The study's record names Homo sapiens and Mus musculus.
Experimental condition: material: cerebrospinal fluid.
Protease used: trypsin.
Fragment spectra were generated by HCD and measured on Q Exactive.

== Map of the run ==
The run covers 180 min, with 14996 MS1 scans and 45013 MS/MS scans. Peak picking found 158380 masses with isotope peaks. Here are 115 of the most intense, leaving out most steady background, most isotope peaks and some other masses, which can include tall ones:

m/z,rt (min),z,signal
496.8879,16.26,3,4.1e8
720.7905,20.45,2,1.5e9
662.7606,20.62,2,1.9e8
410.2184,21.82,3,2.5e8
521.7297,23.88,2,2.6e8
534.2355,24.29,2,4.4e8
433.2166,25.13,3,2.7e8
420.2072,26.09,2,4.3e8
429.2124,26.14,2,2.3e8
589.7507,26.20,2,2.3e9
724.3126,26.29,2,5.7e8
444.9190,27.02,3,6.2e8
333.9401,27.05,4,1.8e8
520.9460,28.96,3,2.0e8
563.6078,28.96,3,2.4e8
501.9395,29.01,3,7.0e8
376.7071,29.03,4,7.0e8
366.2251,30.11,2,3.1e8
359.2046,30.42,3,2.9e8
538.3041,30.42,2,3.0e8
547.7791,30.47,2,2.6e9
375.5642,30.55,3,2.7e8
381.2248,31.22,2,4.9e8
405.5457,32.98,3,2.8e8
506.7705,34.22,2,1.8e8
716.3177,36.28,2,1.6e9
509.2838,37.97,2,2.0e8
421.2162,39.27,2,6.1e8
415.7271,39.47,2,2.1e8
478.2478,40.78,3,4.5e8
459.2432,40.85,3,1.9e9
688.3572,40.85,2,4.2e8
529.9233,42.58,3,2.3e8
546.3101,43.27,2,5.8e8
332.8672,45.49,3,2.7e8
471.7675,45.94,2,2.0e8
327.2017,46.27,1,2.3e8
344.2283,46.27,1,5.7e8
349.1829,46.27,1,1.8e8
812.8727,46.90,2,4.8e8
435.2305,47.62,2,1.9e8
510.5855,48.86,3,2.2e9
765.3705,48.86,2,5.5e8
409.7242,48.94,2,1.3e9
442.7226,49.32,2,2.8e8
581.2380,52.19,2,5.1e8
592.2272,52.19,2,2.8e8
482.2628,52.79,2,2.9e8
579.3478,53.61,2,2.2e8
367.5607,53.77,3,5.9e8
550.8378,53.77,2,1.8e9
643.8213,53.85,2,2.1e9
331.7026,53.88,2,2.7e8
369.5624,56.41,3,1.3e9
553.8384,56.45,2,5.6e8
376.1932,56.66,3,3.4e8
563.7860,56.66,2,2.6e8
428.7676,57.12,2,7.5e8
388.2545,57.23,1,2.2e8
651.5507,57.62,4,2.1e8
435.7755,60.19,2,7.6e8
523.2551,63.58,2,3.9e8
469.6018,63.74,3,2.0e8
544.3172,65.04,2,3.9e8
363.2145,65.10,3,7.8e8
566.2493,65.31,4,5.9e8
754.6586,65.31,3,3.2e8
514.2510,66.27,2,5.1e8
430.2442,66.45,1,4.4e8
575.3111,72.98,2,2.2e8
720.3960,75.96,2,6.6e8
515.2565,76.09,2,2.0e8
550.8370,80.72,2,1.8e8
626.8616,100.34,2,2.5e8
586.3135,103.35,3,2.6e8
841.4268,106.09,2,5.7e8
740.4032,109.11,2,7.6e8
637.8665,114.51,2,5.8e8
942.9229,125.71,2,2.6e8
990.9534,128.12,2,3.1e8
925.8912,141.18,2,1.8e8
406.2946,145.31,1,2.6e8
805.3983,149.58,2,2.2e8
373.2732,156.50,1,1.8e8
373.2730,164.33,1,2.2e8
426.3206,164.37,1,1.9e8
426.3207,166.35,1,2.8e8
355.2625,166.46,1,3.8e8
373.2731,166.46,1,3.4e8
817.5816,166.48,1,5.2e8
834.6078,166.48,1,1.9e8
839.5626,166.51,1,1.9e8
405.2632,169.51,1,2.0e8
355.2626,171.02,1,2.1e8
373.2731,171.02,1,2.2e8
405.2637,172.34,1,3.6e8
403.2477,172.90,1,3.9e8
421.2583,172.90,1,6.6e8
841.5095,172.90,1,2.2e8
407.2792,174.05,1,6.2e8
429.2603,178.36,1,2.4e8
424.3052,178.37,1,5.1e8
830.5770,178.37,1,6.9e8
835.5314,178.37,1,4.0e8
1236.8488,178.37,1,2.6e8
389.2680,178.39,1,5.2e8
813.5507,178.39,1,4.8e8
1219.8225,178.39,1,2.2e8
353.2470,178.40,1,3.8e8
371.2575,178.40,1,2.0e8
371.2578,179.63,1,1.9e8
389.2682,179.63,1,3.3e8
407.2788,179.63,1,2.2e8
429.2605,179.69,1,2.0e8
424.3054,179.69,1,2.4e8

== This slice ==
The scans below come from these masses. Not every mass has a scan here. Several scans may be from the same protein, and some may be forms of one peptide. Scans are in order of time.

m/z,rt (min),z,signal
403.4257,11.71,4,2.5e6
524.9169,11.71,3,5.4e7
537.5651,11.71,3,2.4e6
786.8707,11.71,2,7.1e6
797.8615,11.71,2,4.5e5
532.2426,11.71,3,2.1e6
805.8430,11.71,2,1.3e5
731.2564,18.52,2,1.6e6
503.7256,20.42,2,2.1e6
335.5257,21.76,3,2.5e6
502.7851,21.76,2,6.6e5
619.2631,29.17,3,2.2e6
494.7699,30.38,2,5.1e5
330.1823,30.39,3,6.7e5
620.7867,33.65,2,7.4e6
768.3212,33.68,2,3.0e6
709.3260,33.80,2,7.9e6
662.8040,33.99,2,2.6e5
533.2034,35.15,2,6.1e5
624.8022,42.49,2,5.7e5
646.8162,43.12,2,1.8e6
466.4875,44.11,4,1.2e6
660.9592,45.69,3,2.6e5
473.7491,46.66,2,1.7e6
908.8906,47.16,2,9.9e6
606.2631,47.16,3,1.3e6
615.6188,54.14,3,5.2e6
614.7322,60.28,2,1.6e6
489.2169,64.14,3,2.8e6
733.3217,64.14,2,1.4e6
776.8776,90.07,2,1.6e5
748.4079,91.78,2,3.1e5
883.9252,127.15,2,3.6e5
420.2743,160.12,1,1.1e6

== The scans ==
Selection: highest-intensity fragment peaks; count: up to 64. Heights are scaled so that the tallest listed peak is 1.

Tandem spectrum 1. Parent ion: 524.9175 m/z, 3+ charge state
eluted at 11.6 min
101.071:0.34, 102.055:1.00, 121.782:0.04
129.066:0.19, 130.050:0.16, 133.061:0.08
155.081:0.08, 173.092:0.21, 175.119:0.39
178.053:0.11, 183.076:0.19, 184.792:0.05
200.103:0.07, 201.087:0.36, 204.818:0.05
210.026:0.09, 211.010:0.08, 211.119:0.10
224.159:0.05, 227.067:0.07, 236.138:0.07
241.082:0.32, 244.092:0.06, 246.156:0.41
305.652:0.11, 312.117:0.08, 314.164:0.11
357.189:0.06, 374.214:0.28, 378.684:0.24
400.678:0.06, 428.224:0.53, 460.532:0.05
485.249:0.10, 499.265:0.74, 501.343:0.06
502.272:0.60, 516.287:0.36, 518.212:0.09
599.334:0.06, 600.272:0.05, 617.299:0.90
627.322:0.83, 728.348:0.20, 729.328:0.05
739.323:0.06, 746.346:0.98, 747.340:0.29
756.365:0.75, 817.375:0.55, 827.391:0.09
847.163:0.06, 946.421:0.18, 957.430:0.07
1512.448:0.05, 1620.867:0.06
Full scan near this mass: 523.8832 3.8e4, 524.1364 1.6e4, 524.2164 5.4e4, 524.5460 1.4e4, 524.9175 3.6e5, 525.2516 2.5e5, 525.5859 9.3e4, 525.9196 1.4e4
Matched peaks: 175.12 (y(1)) | 246.16 (y(2)) | 374.21 (y(3)) | 502.27 (y(4)) | 617.30 (y(5)) | 746.35 (y(6)) | 817.38 (y(7)) | 946.42 (y(8)) | 428.22 (b(4)) | 499.27 (b(5)) | 627.32 (b(6)) | 314.16 (b(6)^2) | 756.37 (b(7)) | 378.68 (b(7)^2) | 827.39 (b(8)) | 600.27 (b(11)^2) | 357.19 (y(3)-17) | 485.25 (y(4)-17) | 400.68 (y(7)-17^2) | 211.12 (b(2)-17) | 305.65 (b(6)-17^2) | 173.09 (internal-AE-28) | 183.08 (internal-AE-18) | 200.10 (internal-AQ) | 201.09 (internal-AE) | 244.09 (internal-DQ) | 101.07 (imm. Q) | 102.06 (imm. E)
Shortlist: {"ARAEAQEAEDQQAR": "high, 99%"}
Source protein: ProSAAS (PCSK1N, Q9UHG2, Homo sapiens)

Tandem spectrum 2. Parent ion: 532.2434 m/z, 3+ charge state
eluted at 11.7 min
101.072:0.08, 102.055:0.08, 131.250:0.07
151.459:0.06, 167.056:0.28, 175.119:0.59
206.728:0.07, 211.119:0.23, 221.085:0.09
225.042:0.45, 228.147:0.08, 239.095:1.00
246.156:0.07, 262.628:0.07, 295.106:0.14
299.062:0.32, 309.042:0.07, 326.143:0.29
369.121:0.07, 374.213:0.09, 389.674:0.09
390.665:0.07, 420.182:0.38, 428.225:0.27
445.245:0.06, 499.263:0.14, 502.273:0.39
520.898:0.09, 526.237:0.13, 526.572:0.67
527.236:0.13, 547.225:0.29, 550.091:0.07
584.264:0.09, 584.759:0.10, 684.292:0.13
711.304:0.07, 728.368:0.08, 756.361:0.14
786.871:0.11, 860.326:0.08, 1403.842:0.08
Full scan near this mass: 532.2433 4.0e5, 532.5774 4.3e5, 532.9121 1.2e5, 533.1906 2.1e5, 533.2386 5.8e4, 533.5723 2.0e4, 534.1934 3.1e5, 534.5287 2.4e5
Compared with scan 1, this peptide measures about 21.98 Da heavier. Recurring here: that scan's b(4), b(5), b(7), y(1), y(2), y(3) and y(4).
Matched peaks: 175.12 (y(1)) | 246.16 (y(2)) | 374.21 (y(3)) | 502.27 (y(4)) | 420.18 (y(7)^2) | 584.26 (y(10)^2) | 684.29 (y(12)^2) | 228.15 (b(2)) | 428.23 (b(4)) | 499.26 (b(5)) | 756.36 (b(7)) | 547.23 (b(10)^2) | 211.12 (b(2)-17) | 728.37 (a(7)) | 526.24 (prec-18^3) | 526.57 (prec-17^3) | 101.07 (imm. Q) | 102.06 (imm. E)
Shortlist: {"ARAEAQEAEDQQAR, carrying a sodium ion in place of a proton (+21.982 Da) at an undetermined site": "fairly high, 90%"}
Source protein: ProSAAS (PCSK1N, Q9UHG2, Homo sapiens)

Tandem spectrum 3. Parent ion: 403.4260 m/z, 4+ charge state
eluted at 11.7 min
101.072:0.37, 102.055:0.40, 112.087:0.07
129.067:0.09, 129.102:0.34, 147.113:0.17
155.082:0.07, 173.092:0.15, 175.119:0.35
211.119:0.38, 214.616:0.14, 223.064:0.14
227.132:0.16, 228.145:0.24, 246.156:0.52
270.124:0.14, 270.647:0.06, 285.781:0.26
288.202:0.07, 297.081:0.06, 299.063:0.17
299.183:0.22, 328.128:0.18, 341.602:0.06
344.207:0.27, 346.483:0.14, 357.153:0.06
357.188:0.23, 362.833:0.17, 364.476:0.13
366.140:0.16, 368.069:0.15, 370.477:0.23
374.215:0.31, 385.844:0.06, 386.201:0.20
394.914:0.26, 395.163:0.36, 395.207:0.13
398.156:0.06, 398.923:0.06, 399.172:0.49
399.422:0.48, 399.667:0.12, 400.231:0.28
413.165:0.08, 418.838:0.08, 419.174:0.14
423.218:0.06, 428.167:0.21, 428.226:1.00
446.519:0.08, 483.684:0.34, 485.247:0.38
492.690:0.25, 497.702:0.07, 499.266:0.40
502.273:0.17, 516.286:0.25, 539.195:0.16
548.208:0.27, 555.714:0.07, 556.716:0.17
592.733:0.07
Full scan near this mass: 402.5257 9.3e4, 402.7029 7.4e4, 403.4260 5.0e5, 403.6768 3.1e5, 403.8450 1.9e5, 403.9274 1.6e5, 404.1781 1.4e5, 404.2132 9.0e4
Against scan 1, this peptide measures about 37.94 Da heavier. Shared peaks include scan 1's b(4), b(5), y(1), y(2), y(3) and y(4).
Matched peaks: 175.12 (y(1)) | 246.16 (y(2)) | 374.22 (y(3)) | 502.27 (y(4)) | 328.13 (y(5)^2) | 428.17 (y(7)^2) | 492.69 (y(8)^2) | 556.72 (y(9)^2) | 228.15 (b(2)) | 299.18 (b(3)) | 428.23 (b(4)) | 214.62 (b(4)^2) | 499.27 (b(5)) | 357.19 (y(3)-17) | 485.25 (y(4)-17) | 483.68 (y(8)-18^2) | 548.21 (y(9)-17^2) | 211.12 (b(2)-17) | 400.23 (a(4)) | 398.92 (prec-18^4) | 399.17 (prec-17^4) | 101.07 (imm. Q) | 102.06 (imm. E) | 112.09 (imm. R-17) | 399.42 (prec-17^4 13C)
Shortlist: {"ARAEAQEAEDQQAR, carrying a calcium ion in place of two protons (+37.947 Da) at an undetermined site": "fairly high, 90%"}
Source protein: ProSAAS (PCSK1N, Q9UHG2, Homo sapiens)

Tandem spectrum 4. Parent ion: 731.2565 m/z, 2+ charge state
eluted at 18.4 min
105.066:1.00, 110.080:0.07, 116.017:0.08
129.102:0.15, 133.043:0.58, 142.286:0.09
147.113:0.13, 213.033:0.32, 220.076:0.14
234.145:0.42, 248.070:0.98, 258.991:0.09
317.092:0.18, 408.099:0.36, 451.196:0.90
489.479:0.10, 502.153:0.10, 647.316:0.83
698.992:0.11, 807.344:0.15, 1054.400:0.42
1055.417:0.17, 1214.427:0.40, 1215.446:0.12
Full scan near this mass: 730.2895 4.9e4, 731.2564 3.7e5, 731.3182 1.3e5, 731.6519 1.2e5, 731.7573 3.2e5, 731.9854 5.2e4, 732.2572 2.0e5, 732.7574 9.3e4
Matched peaks: 147.11 (y(1)) | 234.15 (y(2)) | 451.20 (y(4)) | 647.32 (y(6)) | 807.34 (y(7)) | 1054.40 (y(9)) | 1214.43 (y(10)) | 248.07 (b(2)) | 408.10 (b(3)) | 129.10 (y(1)-18) | 220.08 (a(2)) | 133.04 (imm. C(cam))
Shortlist: {"SC(+57.02)C(+57.02)SC(+57.02)C(+57.02)PVGC(+57.02)SK": "high, 99%"}
Source protein: Metallothionein-1 (Mt1, P02802) (or a close relative)

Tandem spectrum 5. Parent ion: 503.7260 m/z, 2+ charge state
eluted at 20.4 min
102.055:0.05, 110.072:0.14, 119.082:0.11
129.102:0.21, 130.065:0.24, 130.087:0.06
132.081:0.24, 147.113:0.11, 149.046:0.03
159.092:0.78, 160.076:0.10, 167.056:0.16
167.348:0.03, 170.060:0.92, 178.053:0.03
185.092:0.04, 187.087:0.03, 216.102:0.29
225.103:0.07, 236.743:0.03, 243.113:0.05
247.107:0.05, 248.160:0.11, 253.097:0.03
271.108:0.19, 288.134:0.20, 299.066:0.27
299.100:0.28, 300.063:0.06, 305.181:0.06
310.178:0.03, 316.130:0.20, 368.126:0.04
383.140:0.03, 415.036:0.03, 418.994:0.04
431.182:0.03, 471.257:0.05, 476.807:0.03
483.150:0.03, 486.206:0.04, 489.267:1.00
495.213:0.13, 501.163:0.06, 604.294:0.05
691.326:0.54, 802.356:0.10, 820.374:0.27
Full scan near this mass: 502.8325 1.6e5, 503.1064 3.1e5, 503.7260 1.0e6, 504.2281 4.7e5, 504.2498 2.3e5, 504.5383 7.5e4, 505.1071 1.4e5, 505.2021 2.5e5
Matched peaks: 147.11 (y(1)) | 248.16 (y(2)) | 305.18 (y(3)) | 489.27 (y(5)) | 604.29 (y(6)) | 691.33 (y(7)) | 820.37 (y(8)) | 316.13 (b(2)) | 129.10 (y(1)-18) | 130.09 (y(1)-17) | 471.26 (y(5)-18) | 802.36 (y(8)-18) | 288.13 (a(2)) | 495.21 (prec-17^2) | 185.09 (internal-PS) | 102.06 (imm. E) | 159.09 (imm. W)
Shortlist: {"WESDPSGTK": "high, 99%"}
Source protein: Amyloid-beta precursor protein (App, P12023)

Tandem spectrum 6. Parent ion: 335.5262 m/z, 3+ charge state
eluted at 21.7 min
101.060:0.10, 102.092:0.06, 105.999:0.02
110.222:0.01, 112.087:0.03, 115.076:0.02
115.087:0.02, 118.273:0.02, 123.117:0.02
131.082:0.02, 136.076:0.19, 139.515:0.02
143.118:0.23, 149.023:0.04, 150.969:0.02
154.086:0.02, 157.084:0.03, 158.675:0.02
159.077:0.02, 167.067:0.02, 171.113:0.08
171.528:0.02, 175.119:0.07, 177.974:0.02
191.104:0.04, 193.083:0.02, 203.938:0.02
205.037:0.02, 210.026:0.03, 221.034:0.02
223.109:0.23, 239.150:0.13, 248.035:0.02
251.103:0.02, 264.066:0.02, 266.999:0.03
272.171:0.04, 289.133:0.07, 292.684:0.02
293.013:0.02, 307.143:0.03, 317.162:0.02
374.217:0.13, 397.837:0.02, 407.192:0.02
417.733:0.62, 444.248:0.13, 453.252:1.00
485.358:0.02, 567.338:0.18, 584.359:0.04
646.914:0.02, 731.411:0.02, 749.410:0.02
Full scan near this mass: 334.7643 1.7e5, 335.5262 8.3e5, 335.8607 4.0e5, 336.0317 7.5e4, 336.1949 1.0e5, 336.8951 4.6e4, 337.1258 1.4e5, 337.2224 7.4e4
Matched peaks: 175.12 (y(1)) | 272.17 (y(2)) | 584.36 (y(5)) | 292.68 (y(5)^2) | 374.22 (y(6)^2) | 417.73 (y(7)^2) | 453.25 (y(8)^2) | 171.11 (b(2)) | 567.34 (y(5)-17) | 444.25 (y(8)-18^2) | 143.12 (a(2)) | 131.08 (internal-AS-28) | 159.08 (internal-AS) | 223.11 (internal-SY-28) | 251.10 (internal-SY) | 407.19 (internal-SYGV) | 112.09 (imm. R-17) | 136.08 (imm. Y)
Shortlist: {"VASYGVRPR": "high, 99%"}
Source protein: Complement factor B (Cfb, P04186)

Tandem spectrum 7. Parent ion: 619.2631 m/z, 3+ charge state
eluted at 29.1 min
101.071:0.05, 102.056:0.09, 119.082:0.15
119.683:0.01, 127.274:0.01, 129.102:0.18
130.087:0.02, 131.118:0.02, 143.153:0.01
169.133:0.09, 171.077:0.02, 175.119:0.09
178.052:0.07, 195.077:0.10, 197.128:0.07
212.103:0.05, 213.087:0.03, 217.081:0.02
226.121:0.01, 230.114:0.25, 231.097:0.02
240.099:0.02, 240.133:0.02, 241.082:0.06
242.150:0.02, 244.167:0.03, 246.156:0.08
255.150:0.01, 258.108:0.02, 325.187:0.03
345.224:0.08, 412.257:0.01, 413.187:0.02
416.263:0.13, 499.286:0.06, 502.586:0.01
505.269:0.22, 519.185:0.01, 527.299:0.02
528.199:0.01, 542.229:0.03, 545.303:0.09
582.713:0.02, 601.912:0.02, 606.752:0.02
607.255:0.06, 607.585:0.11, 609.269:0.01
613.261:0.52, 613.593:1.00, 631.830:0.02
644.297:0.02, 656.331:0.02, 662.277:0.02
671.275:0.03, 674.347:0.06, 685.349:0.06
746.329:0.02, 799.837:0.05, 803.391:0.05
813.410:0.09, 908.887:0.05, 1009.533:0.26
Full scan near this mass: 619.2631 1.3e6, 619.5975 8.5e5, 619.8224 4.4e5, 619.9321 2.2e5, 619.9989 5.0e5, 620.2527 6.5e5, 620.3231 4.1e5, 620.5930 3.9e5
Matched peaks: 175.12 (y(1)) | 246.16 (y(2)) | 345.22 (y(3)) | 416.26 (y(4)) | 545.30 (y(5)) | 674.35 (y(6)) | 803.39 (y(7)) | 542.23 (y(9)^2) | 606.75 (y(10)^2) | 671.28 (y(11)^2) | 799.84 (y(13)^2) | 258.11 (b(2)) | 527.30 (y(5)-18) | 656.33 (y(6)-18) | 662.28 (y(11)-18^2) | 240.10 (b(2)-18) | 241.08 (b(2)-17) | 582.71 (b(9)-18^2) | 101.07 (a(1)) | 230.11 (a(2)) | 613.26 (prec-18^3) | 613.59 (prec-17^3) | 242.15 (internal-AVA) | 102.06 (imm. E)
Shortlist: {"QEEKEEEEEEEAVAR, carrying a sodium ion in place of a proton (+21.982 Da) at an undetermined site": "fairly high, 90%"}
Source protein: Chromogranin-A (Chga, P26339)

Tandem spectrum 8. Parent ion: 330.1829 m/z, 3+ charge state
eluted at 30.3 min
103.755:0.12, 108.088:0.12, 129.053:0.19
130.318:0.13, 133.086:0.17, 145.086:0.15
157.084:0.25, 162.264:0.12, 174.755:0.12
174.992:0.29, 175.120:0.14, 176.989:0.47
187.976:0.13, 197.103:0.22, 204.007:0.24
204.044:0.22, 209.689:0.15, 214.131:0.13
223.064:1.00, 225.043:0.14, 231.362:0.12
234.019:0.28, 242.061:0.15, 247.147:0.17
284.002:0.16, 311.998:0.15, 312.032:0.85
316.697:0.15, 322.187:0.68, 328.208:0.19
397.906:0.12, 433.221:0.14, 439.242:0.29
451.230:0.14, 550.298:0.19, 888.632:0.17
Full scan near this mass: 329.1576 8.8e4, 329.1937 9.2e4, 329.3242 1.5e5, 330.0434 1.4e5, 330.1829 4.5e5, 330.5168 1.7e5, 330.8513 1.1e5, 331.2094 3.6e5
Matched peaks: 175.12 (y(1)) | 322.19 (y(2)) | 451.23 (y(3)) | 550.30 (y(4)) | 214.13 (b(2)) | 439.24 (b(4)) | 433.22 (y(3)-18) | 197.10 (b(2)-17)
Shortlist: {"GRPQVEFR": "high, 99%"}
Source protein: Neural cell adhesion molecule L1 (L1cam, P11627)

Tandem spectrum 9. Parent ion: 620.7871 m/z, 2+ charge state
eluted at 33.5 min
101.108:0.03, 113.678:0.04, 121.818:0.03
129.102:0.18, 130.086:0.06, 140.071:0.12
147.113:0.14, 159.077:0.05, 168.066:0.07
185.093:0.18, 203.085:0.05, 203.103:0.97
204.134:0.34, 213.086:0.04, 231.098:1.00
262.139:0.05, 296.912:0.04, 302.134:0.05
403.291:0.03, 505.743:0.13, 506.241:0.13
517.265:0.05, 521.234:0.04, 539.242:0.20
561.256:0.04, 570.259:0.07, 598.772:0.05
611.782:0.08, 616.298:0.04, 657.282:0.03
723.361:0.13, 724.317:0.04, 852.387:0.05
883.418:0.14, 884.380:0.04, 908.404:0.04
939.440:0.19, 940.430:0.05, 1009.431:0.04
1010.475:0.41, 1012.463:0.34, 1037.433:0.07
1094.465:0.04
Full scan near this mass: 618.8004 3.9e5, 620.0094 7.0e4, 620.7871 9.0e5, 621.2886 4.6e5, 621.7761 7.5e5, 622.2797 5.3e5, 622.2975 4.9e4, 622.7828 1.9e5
Matched peaks: 147.11 (y(1)) | 204.13 (y(2)) | 517.27 (y(5)) | 939.44 (y(9)) | 1010.48 (y(10)) | 505.74 (y(10)^2) | 570.26 (y(11)^2) | 231.10 (b(2)) | 302.13 (b(3)) | 724.32 (b(7)) | 908.40 (b(9)) | 1037.43 (b(10)) | 1094.47 (b(11)) | 129.10 (y(1)-18) | 130.09 (y(1)-17) | 561.26 (y(11)-18^2) | 213.09 (b(2)-18) | 203.10 (a(2)) | 611.78 (prec-18^2) | 159.08 (internal-AS) | 185.09 (internal-PS) | 101.11 (imm. K) | 506.24 (y(10)^2 13C)
Shortlist: {"TEASEALPSEGK plus a sodium ion in place of a proton (+21.982 Da), site not determined": "fairly high, 90%"}
Source protein: Chromogranin-A (Chga, P26339)

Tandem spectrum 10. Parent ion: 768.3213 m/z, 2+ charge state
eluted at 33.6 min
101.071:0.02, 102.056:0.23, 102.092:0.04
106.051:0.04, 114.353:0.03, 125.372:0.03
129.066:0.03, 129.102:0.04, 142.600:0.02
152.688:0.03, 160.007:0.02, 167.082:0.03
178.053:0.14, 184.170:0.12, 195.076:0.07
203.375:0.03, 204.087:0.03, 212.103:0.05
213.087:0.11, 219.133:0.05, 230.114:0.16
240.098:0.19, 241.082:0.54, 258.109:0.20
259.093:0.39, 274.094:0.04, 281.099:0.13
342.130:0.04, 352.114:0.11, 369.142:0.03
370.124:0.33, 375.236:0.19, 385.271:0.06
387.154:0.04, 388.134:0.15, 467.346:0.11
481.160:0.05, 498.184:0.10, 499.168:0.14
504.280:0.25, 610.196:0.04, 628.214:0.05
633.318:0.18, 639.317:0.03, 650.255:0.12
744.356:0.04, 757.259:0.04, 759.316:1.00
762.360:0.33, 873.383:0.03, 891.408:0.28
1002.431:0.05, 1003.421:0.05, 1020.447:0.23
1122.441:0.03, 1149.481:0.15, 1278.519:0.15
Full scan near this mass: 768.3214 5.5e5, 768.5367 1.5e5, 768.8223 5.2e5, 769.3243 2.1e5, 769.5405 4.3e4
Matched peaks: 106.05 (y(1)) | 219.13 (y(2)) | 375.24 (y(3)) | 504.28 (y(4)) | 633.32 (y(5)) | 762.36 (y(6)) | 891.41 (y(7)) | 1020.45 (y(8)) | 1149.48 (y(9)) | 1278.52 (y(10)) | 258.11 (b(2)) | 387.15 (b(3)) | 744.36 (y(6)-18) | 873.38 (y(7)-18) | 1002.43 (y(8)-18) | 1003.42 (y(8)-17) | 240.10 (b(2)-18) | 241.08 (b(2)-17) | 369.14 (b(3)-18) | 370.12 (b(3)-17) | 498.18 (b(4)-18) | 499.17 (b(4)-17) | 628.21 (b(5)-17) | 757.26 (b(6)-17) | 650.26 (b(10)-18^2) | 101.07 (a(1)) | 230.11 (a(2)) | 759.32 (prec-18^2) | 259.09 (internal-EE) | 388.13 (internal-EEE) | 102.06 (imm. E)
Shortlist: {"QEEEEEEEERLS": "high, 99%"}
Source protein: Chromogranin-A (Chga, P26339)

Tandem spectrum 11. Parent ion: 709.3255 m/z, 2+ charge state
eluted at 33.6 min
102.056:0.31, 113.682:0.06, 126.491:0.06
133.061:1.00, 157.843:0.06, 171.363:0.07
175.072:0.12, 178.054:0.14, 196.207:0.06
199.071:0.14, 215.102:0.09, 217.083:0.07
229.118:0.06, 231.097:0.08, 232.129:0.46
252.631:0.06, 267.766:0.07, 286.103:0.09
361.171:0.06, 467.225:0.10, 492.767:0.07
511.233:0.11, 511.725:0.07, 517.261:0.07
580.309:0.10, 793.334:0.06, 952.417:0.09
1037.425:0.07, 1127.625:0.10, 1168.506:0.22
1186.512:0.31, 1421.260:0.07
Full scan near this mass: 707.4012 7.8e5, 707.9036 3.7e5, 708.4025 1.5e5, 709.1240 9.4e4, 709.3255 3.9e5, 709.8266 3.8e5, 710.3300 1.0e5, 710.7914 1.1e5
Matched peaks: 133.06 (y(1)) | 232.13 (y(2)) | 361.17 (y(3)) | 467.23 (b(4)) | 580.31 (b(5)) | 1186.51 (b(11)) | 215.10 (y(2)-17) | 1168.51 (b(11)-18) | 175.07 (internal-SS) | 199.07 (internal-ES-18) | 217.08 (internal-ES) | 229.12 (internal-EV) | 102.06 (imm. E)
Shortlist: {"ISHELESSSSEVN": "fairly high, 90%"}
Source protein: Osteopontin (Spp1, P10923)

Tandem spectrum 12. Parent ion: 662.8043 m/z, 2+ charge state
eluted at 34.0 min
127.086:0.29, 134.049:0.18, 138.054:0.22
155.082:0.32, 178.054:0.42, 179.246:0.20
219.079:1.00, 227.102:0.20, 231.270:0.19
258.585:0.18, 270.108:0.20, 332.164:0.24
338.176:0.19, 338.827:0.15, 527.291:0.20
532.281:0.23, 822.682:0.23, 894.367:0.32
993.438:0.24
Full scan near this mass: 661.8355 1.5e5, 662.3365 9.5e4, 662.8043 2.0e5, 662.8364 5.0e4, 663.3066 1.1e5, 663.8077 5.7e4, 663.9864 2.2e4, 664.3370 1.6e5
Matched peaks: 532.28 (y(5)) | 894.37 (y(8)) | 993.44 (y(9)) | 219.08 (b(2)) | 332.16 (b(3)) | 155.08 (b(2)-64)
Shortlist: {"AM(+15.99)LVC(+57.02)SDAATNR": "fairly high, 90%"}
Source protein: Semaphorin-7A (Sema7a, Q9QUR8)

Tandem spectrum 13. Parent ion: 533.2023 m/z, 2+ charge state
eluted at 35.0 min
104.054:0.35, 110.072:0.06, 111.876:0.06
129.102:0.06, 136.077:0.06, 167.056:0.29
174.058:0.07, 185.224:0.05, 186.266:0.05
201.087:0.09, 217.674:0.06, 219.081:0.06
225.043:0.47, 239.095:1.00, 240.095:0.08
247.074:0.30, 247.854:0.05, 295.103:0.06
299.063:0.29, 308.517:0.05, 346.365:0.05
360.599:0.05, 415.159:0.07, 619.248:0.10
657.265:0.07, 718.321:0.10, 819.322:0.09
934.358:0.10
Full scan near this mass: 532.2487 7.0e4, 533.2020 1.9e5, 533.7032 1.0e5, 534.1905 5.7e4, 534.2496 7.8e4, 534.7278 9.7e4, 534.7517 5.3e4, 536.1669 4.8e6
Matched peaks: 415.16 (y(4)) | 619.25 (y(6)) | 819.32 (y(8)) | 934.36 (y(9)) | 247.07 (b(2)) | 219.08 (a(2)) | 104.05 (imm. M) | 110.07 (imm. H)
Shortlist: {"MDAEFGHDSG": "fairly high, 85%", "anything else": "very low, 15%"}
Source protein: Amyloid-beta precursor protein (App, P12023)

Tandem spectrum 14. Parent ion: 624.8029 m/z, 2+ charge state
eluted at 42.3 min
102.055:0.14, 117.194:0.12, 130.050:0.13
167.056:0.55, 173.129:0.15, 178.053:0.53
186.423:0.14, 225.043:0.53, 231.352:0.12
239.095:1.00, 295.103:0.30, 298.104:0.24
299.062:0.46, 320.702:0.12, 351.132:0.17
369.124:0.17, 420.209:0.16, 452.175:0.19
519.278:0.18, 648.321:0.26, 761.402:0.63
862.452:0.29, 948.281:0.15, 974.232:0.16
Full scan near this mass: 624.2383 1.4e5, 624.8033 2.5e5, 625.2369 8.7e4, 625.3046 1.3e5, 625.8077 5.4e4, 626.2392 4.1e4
Matched peaks: 420.21 (y(4)) | 519.28 (y(5)) | 648.32 (y(6)) | 761.40 (y(7)) | 862.45 (y(8)) | 298.10 (b(3)-18) | 102.06 (a(1))
Shortlist: {"EGEATLEVDGTK": "fairly high, 90%"}
Source protein: Growth arrest-specific protein 6 (Gas6, Q61592)

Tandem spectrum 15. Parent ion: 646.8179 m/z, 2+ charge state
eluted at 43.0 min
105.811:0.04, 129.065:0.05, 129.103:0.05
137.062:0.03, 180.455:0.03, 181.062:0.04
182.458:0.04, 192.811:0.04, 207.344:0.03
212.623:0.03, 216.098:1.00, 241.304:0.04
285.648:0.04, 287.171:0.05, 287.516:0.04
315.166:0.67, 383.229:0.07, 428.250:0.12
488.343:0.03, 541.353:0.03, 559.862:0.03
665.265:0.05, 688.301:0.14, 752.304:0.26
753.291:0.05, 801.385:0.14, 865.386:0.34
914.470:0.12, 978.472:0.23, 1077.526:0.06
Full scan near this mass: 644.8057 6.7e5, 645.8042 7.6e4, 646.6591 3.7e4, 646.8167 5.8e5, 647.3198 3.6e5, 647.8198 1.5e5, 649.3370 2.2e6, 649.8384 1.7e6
Matched peaks: 865.39 (y(6)) | 978.47 (y(7)) | 216.10 (b(2)) | 315.17 (b(3)) | 428.25 (b(4)) | 801.39 (y(6)-64) | 914.47 (y(7)-64) | 287.17 (a(3))
Shortlist: {"QSVLM(+15.99)VEEWR": "fairly high, 90%"}
Source protein: Calcium homeostasis modulator protein 3 (Calhm3, J3QMI4)

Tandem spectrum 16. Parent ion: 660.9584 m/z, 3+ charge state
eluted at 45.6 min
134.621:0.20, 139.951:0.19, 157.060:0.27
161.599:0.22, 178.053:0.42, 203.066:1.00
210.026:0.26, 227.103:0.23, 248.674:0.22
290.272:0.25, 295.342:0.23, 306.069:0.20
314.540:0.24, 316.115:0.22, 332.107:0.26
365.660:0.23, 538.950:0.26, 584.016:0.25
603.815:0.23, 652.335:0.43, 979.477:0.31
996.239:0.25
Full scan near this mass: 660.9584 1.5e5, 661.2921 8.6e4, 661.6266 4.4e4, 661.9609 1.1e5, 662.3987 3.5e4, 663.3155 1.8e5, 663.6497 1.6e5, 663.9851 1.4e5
Matched peaks: 603.82 (y(11)^2) | 652.34 (y(12)^2) | 203.07 (b(2)) | 332.11 (b(3)) | 316.12 (internal-DEA)
Shortlist: {"SDEADC(+57.02)PEVTGEARPYGK": "low, 60%", "anything else": "low, 40%"}
Source protein: Integral membrane protein DGCR2/IDD (Gm20518, E9Q548), if the peptide is right

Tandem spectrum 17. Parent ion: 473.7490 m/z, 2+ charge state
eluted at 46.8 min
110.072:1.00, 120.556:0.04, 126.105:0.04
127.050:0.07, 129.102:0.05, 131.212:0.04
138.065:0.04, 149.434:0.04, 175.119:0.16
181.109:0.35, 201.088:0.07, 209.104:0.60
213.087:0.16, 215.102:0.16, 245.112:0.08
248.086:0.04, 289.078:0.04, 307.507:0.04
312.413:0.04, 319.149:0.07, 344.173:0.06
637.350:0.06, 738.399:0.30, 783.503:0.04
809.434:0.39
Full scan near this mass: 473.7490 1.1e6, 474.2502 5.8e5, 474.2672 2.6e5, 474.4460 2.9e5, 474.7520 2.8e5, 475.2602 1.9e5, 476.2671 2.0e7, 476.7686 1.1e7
Matched peaks: 175.12 (y(1)) | 637.35 (y(4)) | 738.40 (y(5)) | 809.43 (y(6)) | 209.10 (b(2)) | 344.17 (y(2)-17) | 181.11 (a(2)) | 110.07 (imm. H)
Shortlist: {"HATYLWR": "fairly high, 95%"}
Source protein: Semaphorin-7A (Sema7a, Q9QUR8)

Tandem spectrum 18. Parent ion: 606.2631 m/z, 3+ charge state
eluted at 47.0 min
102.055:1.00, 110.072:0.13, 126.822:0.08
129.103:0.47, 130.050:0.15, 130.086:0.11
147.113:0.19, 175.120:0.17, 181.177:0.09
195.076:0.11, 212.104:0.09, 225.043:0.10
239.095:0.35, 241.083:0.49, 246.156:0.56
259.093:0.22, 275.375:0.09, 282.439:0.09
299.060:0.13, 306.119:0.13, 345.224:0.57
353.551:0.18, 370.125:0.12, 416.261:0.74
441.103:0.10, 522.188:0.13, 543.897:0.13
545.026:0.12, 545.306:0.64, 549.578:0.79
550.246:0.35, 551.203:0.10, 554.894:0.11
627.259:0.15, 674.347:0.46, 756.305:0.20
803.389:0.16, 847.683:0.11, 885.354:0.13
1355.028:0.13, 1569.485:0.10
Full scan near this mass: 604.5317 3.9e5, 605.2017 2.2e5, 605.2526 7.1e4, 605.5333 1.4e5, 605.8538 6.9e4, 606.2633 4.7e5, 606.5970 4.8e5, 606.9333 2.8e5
Against scan 7, the neutral mass is about 39.00 Da lighter. Recurring here: that scan's y(1), y(2), y(3), y(4), y(5), y(6) and y(7).
Matched peaks: 175.12 (y(1)) | 246.16 (y(2)) | 345.22 (y(3)) | 416.26 (y(4)) | 545.31 (y(5)) | 674.35 (y(6)) | 803.39 (y(7)) | 241.08 (b(2)) | 370.13 (b(3)) | 627.26 (b(5)) | 756.31 (b(6)) | 885.35 (b(7)) | 259.09 (internal-EE) | 102.06 (imm. E)
Shortlist: {"(-17.03)-QEEKEEEEEEEAVAR": "high, 99%"}
Source protein: Chromogranin-A (Chga, P26339)

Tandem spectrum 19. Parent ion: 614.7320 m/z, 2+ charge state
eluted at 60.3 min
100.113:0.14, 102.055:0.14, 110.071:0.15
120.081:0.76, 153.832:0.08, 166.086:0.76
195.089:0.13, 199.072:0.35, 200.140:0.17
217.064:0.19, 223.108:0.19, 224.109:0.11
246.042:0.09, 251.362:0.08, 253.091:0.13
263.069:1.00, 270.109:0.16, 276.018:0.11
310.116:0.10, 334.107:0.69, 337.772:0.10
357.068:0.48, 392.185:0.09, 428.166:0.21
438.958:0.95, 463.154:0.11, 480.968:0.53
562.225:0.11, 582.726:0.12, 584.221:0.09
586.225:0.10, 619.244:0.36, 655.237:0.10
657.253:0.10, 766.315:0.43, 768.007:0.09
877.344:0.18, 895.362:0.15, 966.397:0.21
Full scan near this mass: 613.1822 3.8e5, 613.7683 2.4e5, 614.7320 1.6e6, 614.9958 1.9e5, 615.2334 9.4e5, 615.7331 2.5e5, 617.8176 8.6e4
Matched peaks: 166.09 (y(1)) | 223.11 (y(2)) | 562.23 (y(5)) | 619.24 (y(6)) | 766.32 (y(7)) | 895.36 (y(8)) | 966.40 (y(9)) | 263.07 (b(2)) | 334.11 (b(3)) | 463.15 (b(4)) | 877.34 (y(8)-18) | 199.07 (b(2)-64) | 270.11 (b(3)-64) | 195.09 (internal-GH) | 253.09 (internal-HD) | 310.12 (internal-GHD) | 102.06 (imm. E) | 110.07 (imm. H) | 120.08 (imm. F)
Shortlist: {"M(+15.99)DAEFGHDSGF": "high, 99%"}
Source protein: Amyloid-beta precursor protein (App, P12023)

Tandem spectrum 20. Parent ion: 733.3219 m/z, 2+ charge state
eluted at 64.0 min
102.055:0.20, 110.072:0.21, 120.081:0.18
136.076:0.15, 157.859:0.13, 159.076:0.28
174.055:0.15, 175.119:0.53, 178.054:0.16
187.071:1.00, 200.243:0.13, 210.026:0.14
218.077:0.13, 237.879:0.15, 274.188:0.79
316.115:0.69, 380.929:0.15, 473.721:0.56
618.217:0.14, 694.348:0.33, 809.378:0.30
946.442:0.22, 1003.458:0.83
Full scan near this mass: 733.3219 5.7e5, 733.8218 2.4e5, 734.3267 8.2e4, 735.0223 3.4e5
Matched peaks: 175.12 (y(1)) | 274.19 (y(2)) | 694.35 (y(6)) | 809.38 (y(7)) | 946.44 (y(8)) | 473.72 (y(8)^2) | 1003.46 (y(9)) | 187.07 (b(2)) | 316.12 (b(3)) | 159.08 (a(2)) | 102.06 (imm. E) | 110.07 (imm. H) | 120.08 (imm. F)
Shortlist: {"DAEFGHDSGFEVR": "high, 99%"}
Source protein: Amyloid-beta precursor protein (App, P12023)

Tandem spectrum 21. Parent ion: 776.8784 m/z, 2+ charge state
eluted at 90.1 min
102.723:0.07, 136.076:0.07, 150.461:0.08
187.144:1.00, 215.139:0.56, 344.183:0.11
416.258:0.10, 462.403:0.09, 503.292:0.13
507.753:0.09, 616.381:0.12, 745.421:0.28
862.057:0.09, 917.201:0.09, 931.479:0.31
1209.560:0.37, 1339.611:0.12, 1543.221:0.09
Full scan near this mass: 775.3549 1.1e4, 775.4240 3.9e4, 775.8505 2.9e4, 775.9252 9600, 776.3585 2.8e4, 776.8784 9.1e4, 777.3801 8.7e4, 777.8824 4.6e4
Matched peaks: 416.26 (y(4)) | 503.29 (y(5)) | 616.38 (y(6)) | 745.42 (y(7)) | 931.48 (y(9)) | 1209.56 (y(11)) | 215.14 (b(2)) | 344.18 (b(3)) | 187.14 (a(2)) | 136.08 (imm. Y)
Shortlist: {"TLEYDGEEISGLAR": "high, 99%"}
Source protein: Semaphorin-6D (Sema6d, Q76KF0)

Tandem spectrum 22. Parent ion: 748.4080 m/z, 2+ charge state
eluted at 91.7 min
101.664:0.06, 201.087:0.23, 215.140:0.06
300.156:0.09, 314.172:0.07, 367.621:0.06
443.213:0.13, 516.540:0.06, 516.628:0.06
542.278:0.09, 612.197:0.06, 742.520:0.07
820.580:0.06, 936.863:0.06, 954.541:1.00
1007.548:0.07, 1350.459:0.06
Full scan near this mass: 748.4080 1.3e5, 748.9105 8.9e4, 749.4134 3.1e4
Matched peaks: 954.54 (y(9)) | 314.17 (b(3)) | 443.21 (b(4)) | 542.28 (b(5)) | 1007.55 (b(10)) | 215.14 (a(2)) | 201.09 (internal-AE) | 300.16 (internal-AEV)
Shortlist: {"ELAEVPASIPVNTR": "fairly high, 90%"}
Source protein: Leucine-rich repeat-containing protein 4B (Lrrc4b, P0C192)

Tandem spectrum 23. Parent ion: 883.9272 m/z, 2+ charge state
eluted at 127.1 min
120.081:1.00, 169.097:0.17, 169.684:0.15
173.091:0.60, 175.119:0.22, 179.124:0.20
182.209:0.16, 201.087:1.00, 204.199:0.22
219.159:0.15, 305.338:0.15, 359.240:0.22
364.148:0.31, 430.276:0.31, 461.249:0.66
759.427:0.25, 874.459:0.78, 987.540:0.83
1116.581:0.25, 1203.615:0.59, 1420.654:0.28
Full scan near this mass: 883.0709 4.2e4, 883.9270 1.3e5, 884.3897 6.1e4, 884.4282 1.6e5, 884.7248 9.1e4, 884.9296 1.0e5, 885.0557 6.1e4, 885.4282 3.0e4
Matched peaks: 175.12 (y(1)) | 359.24 (y(3)) | 430.28 (y(4)) | 759.43 (y(7)) | 874.46 (y(8)) | 987.54 (y(9)) | 1116.58 (y(10)) | 1203.62 (y(11)) | 201.09 (b(2)) | 173.09 (a(2)) | 364.15 (internal-FDT) | 120.08 (imm. F)
Shortlist: {"AEFDTSEIDSEIAALR": "high, 99%"}
Source protein: Mannose-binding protein C (Mbl2, P41317)

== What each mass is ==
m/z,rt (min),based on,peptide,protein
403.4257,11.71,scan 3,"ARAEAQEAEDQQAR and a calcium ion in place of two protons (+37.947 Da), position not fixed by the fragments",PCSK1N
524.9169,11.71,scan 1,ARAEAQEAEDQQAR,PCSK1N
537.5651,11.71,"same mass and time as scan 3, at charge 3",ARAEAQEAEDQQAR with a calcium ion in place of two protons (+37.947 Da) (unlocalised),PCSK1N
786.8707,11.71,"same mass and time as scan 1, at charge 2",ARAEAQEAEDQQAR,PCSK1N
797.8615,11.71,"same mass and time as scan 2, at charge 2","ARAEAQEAEDQQAR and a sodium ion in place of a proton (+21.982 Da), position not fixed by the fragments",PCSK1N
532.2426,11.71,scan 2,ARAEAQEAEDQQAR with a sodium ion in place of a proton (+21.982 Da); the site is not settled,PCSK1N
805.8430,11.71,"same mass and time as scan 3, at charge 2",ARAEAQEAEDQQAR + a calcium ion in place of two protons (+37.947 Da) (site open),PCSK1N
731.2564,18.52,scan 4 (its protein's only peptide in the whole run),SC(+57.02)C(+57.02)SC(+57.02)C(+57.02)PVGC(+57.02)SK,Mt1 (or a close relative) (rests on one peptide)
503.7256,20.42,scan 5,WESDPSGTK,App
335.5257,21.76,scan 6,VASYGVRPR,Cfb
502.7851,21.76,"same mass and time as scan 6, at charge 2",VASYGVRPR,Cfb
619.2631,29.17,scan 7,"QEEKEEEEEEEAVAR plus a sodium ion in place of a proton (+21.982 Da), site not determined",Chga
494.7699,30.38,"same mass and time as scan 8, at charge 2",GRPQVEFR,L1cam
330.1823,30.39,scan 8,GRPQVEFR,L1cam
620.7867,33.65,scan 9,TEASEALPSEGK with a sodium ion in place of a proton (+21.982 Da); the site is not settled,Chga
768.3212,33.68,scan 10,QEEEEEEEERLS,Chga
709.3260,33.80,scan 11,ISHELESSSSEVN,Spp1
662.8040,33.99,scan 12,AM(+15.99)LVC(+57.02)SDAATNR,Sema7a
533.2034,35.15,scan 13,MDAEFGHDSG,App
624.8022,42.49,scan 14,EGEATLEVDGTK,Gas6
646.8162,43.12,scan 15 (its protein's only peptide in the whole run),QSVLM(+15.99)VEEWR,Calhm3 (rests on one peptide)
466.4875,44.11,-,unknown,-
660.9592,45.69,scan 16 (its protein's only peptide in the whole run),SDEADC(+57.02)PEVTGEARPYGK (uncertain),"Integral membrane protein DGCR2/IDD (E9Q548), if the peptide is right (rests on one peptide)"
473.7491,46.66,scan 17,HATYLWR,Sema7a
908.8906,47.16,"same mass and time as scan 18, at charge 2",(-17.03)-QEEKEEEEEEEAVAR,Chga
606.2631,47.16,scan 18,(-17.03)-QEEKEEEEEEEAVAR,Chga
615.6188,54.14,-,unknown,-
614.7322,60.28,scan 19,M(+15.99)DAEFGHDSGF,App
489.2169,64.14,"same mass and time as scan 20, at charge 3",DAEFGHDSGFEVR,App
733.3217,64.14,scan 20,DAEFGHDSGFEVR,App
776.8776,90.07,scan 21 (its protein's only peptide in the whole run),TLEYDGEEISGLAR,Sema6d (rests on one peptide)
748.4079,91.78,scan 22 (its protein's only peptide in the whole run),ELAEVPASIPVNTR,Lrrc4b (rests on one peptide)
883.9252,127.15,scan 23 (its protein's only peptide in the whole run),AEFDTSEIDSEIAALR,Mbl2 (rests on one peptide)
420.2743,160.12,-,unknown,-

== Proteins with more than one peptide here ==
- Scans 5, 13, 19 and 20: 4 peptides of Amyloid-beta precursor protein (App, P12023). These scans cover residues 52-60 and 671-684 of its 770 residues.
- Scans 7, 9, 10 and 18: 3 peptides of Chromogranin-A (Chga, P26339). These scans cover residues 235-249, 291-302 and 339-350 of its 463 residues.
- Scans 12 and 17: 2 peptides of Semaphorin-7A (Sema7a, Q9QUR8). These scans cover residues 285-296 and 570-576 of its 664 residues.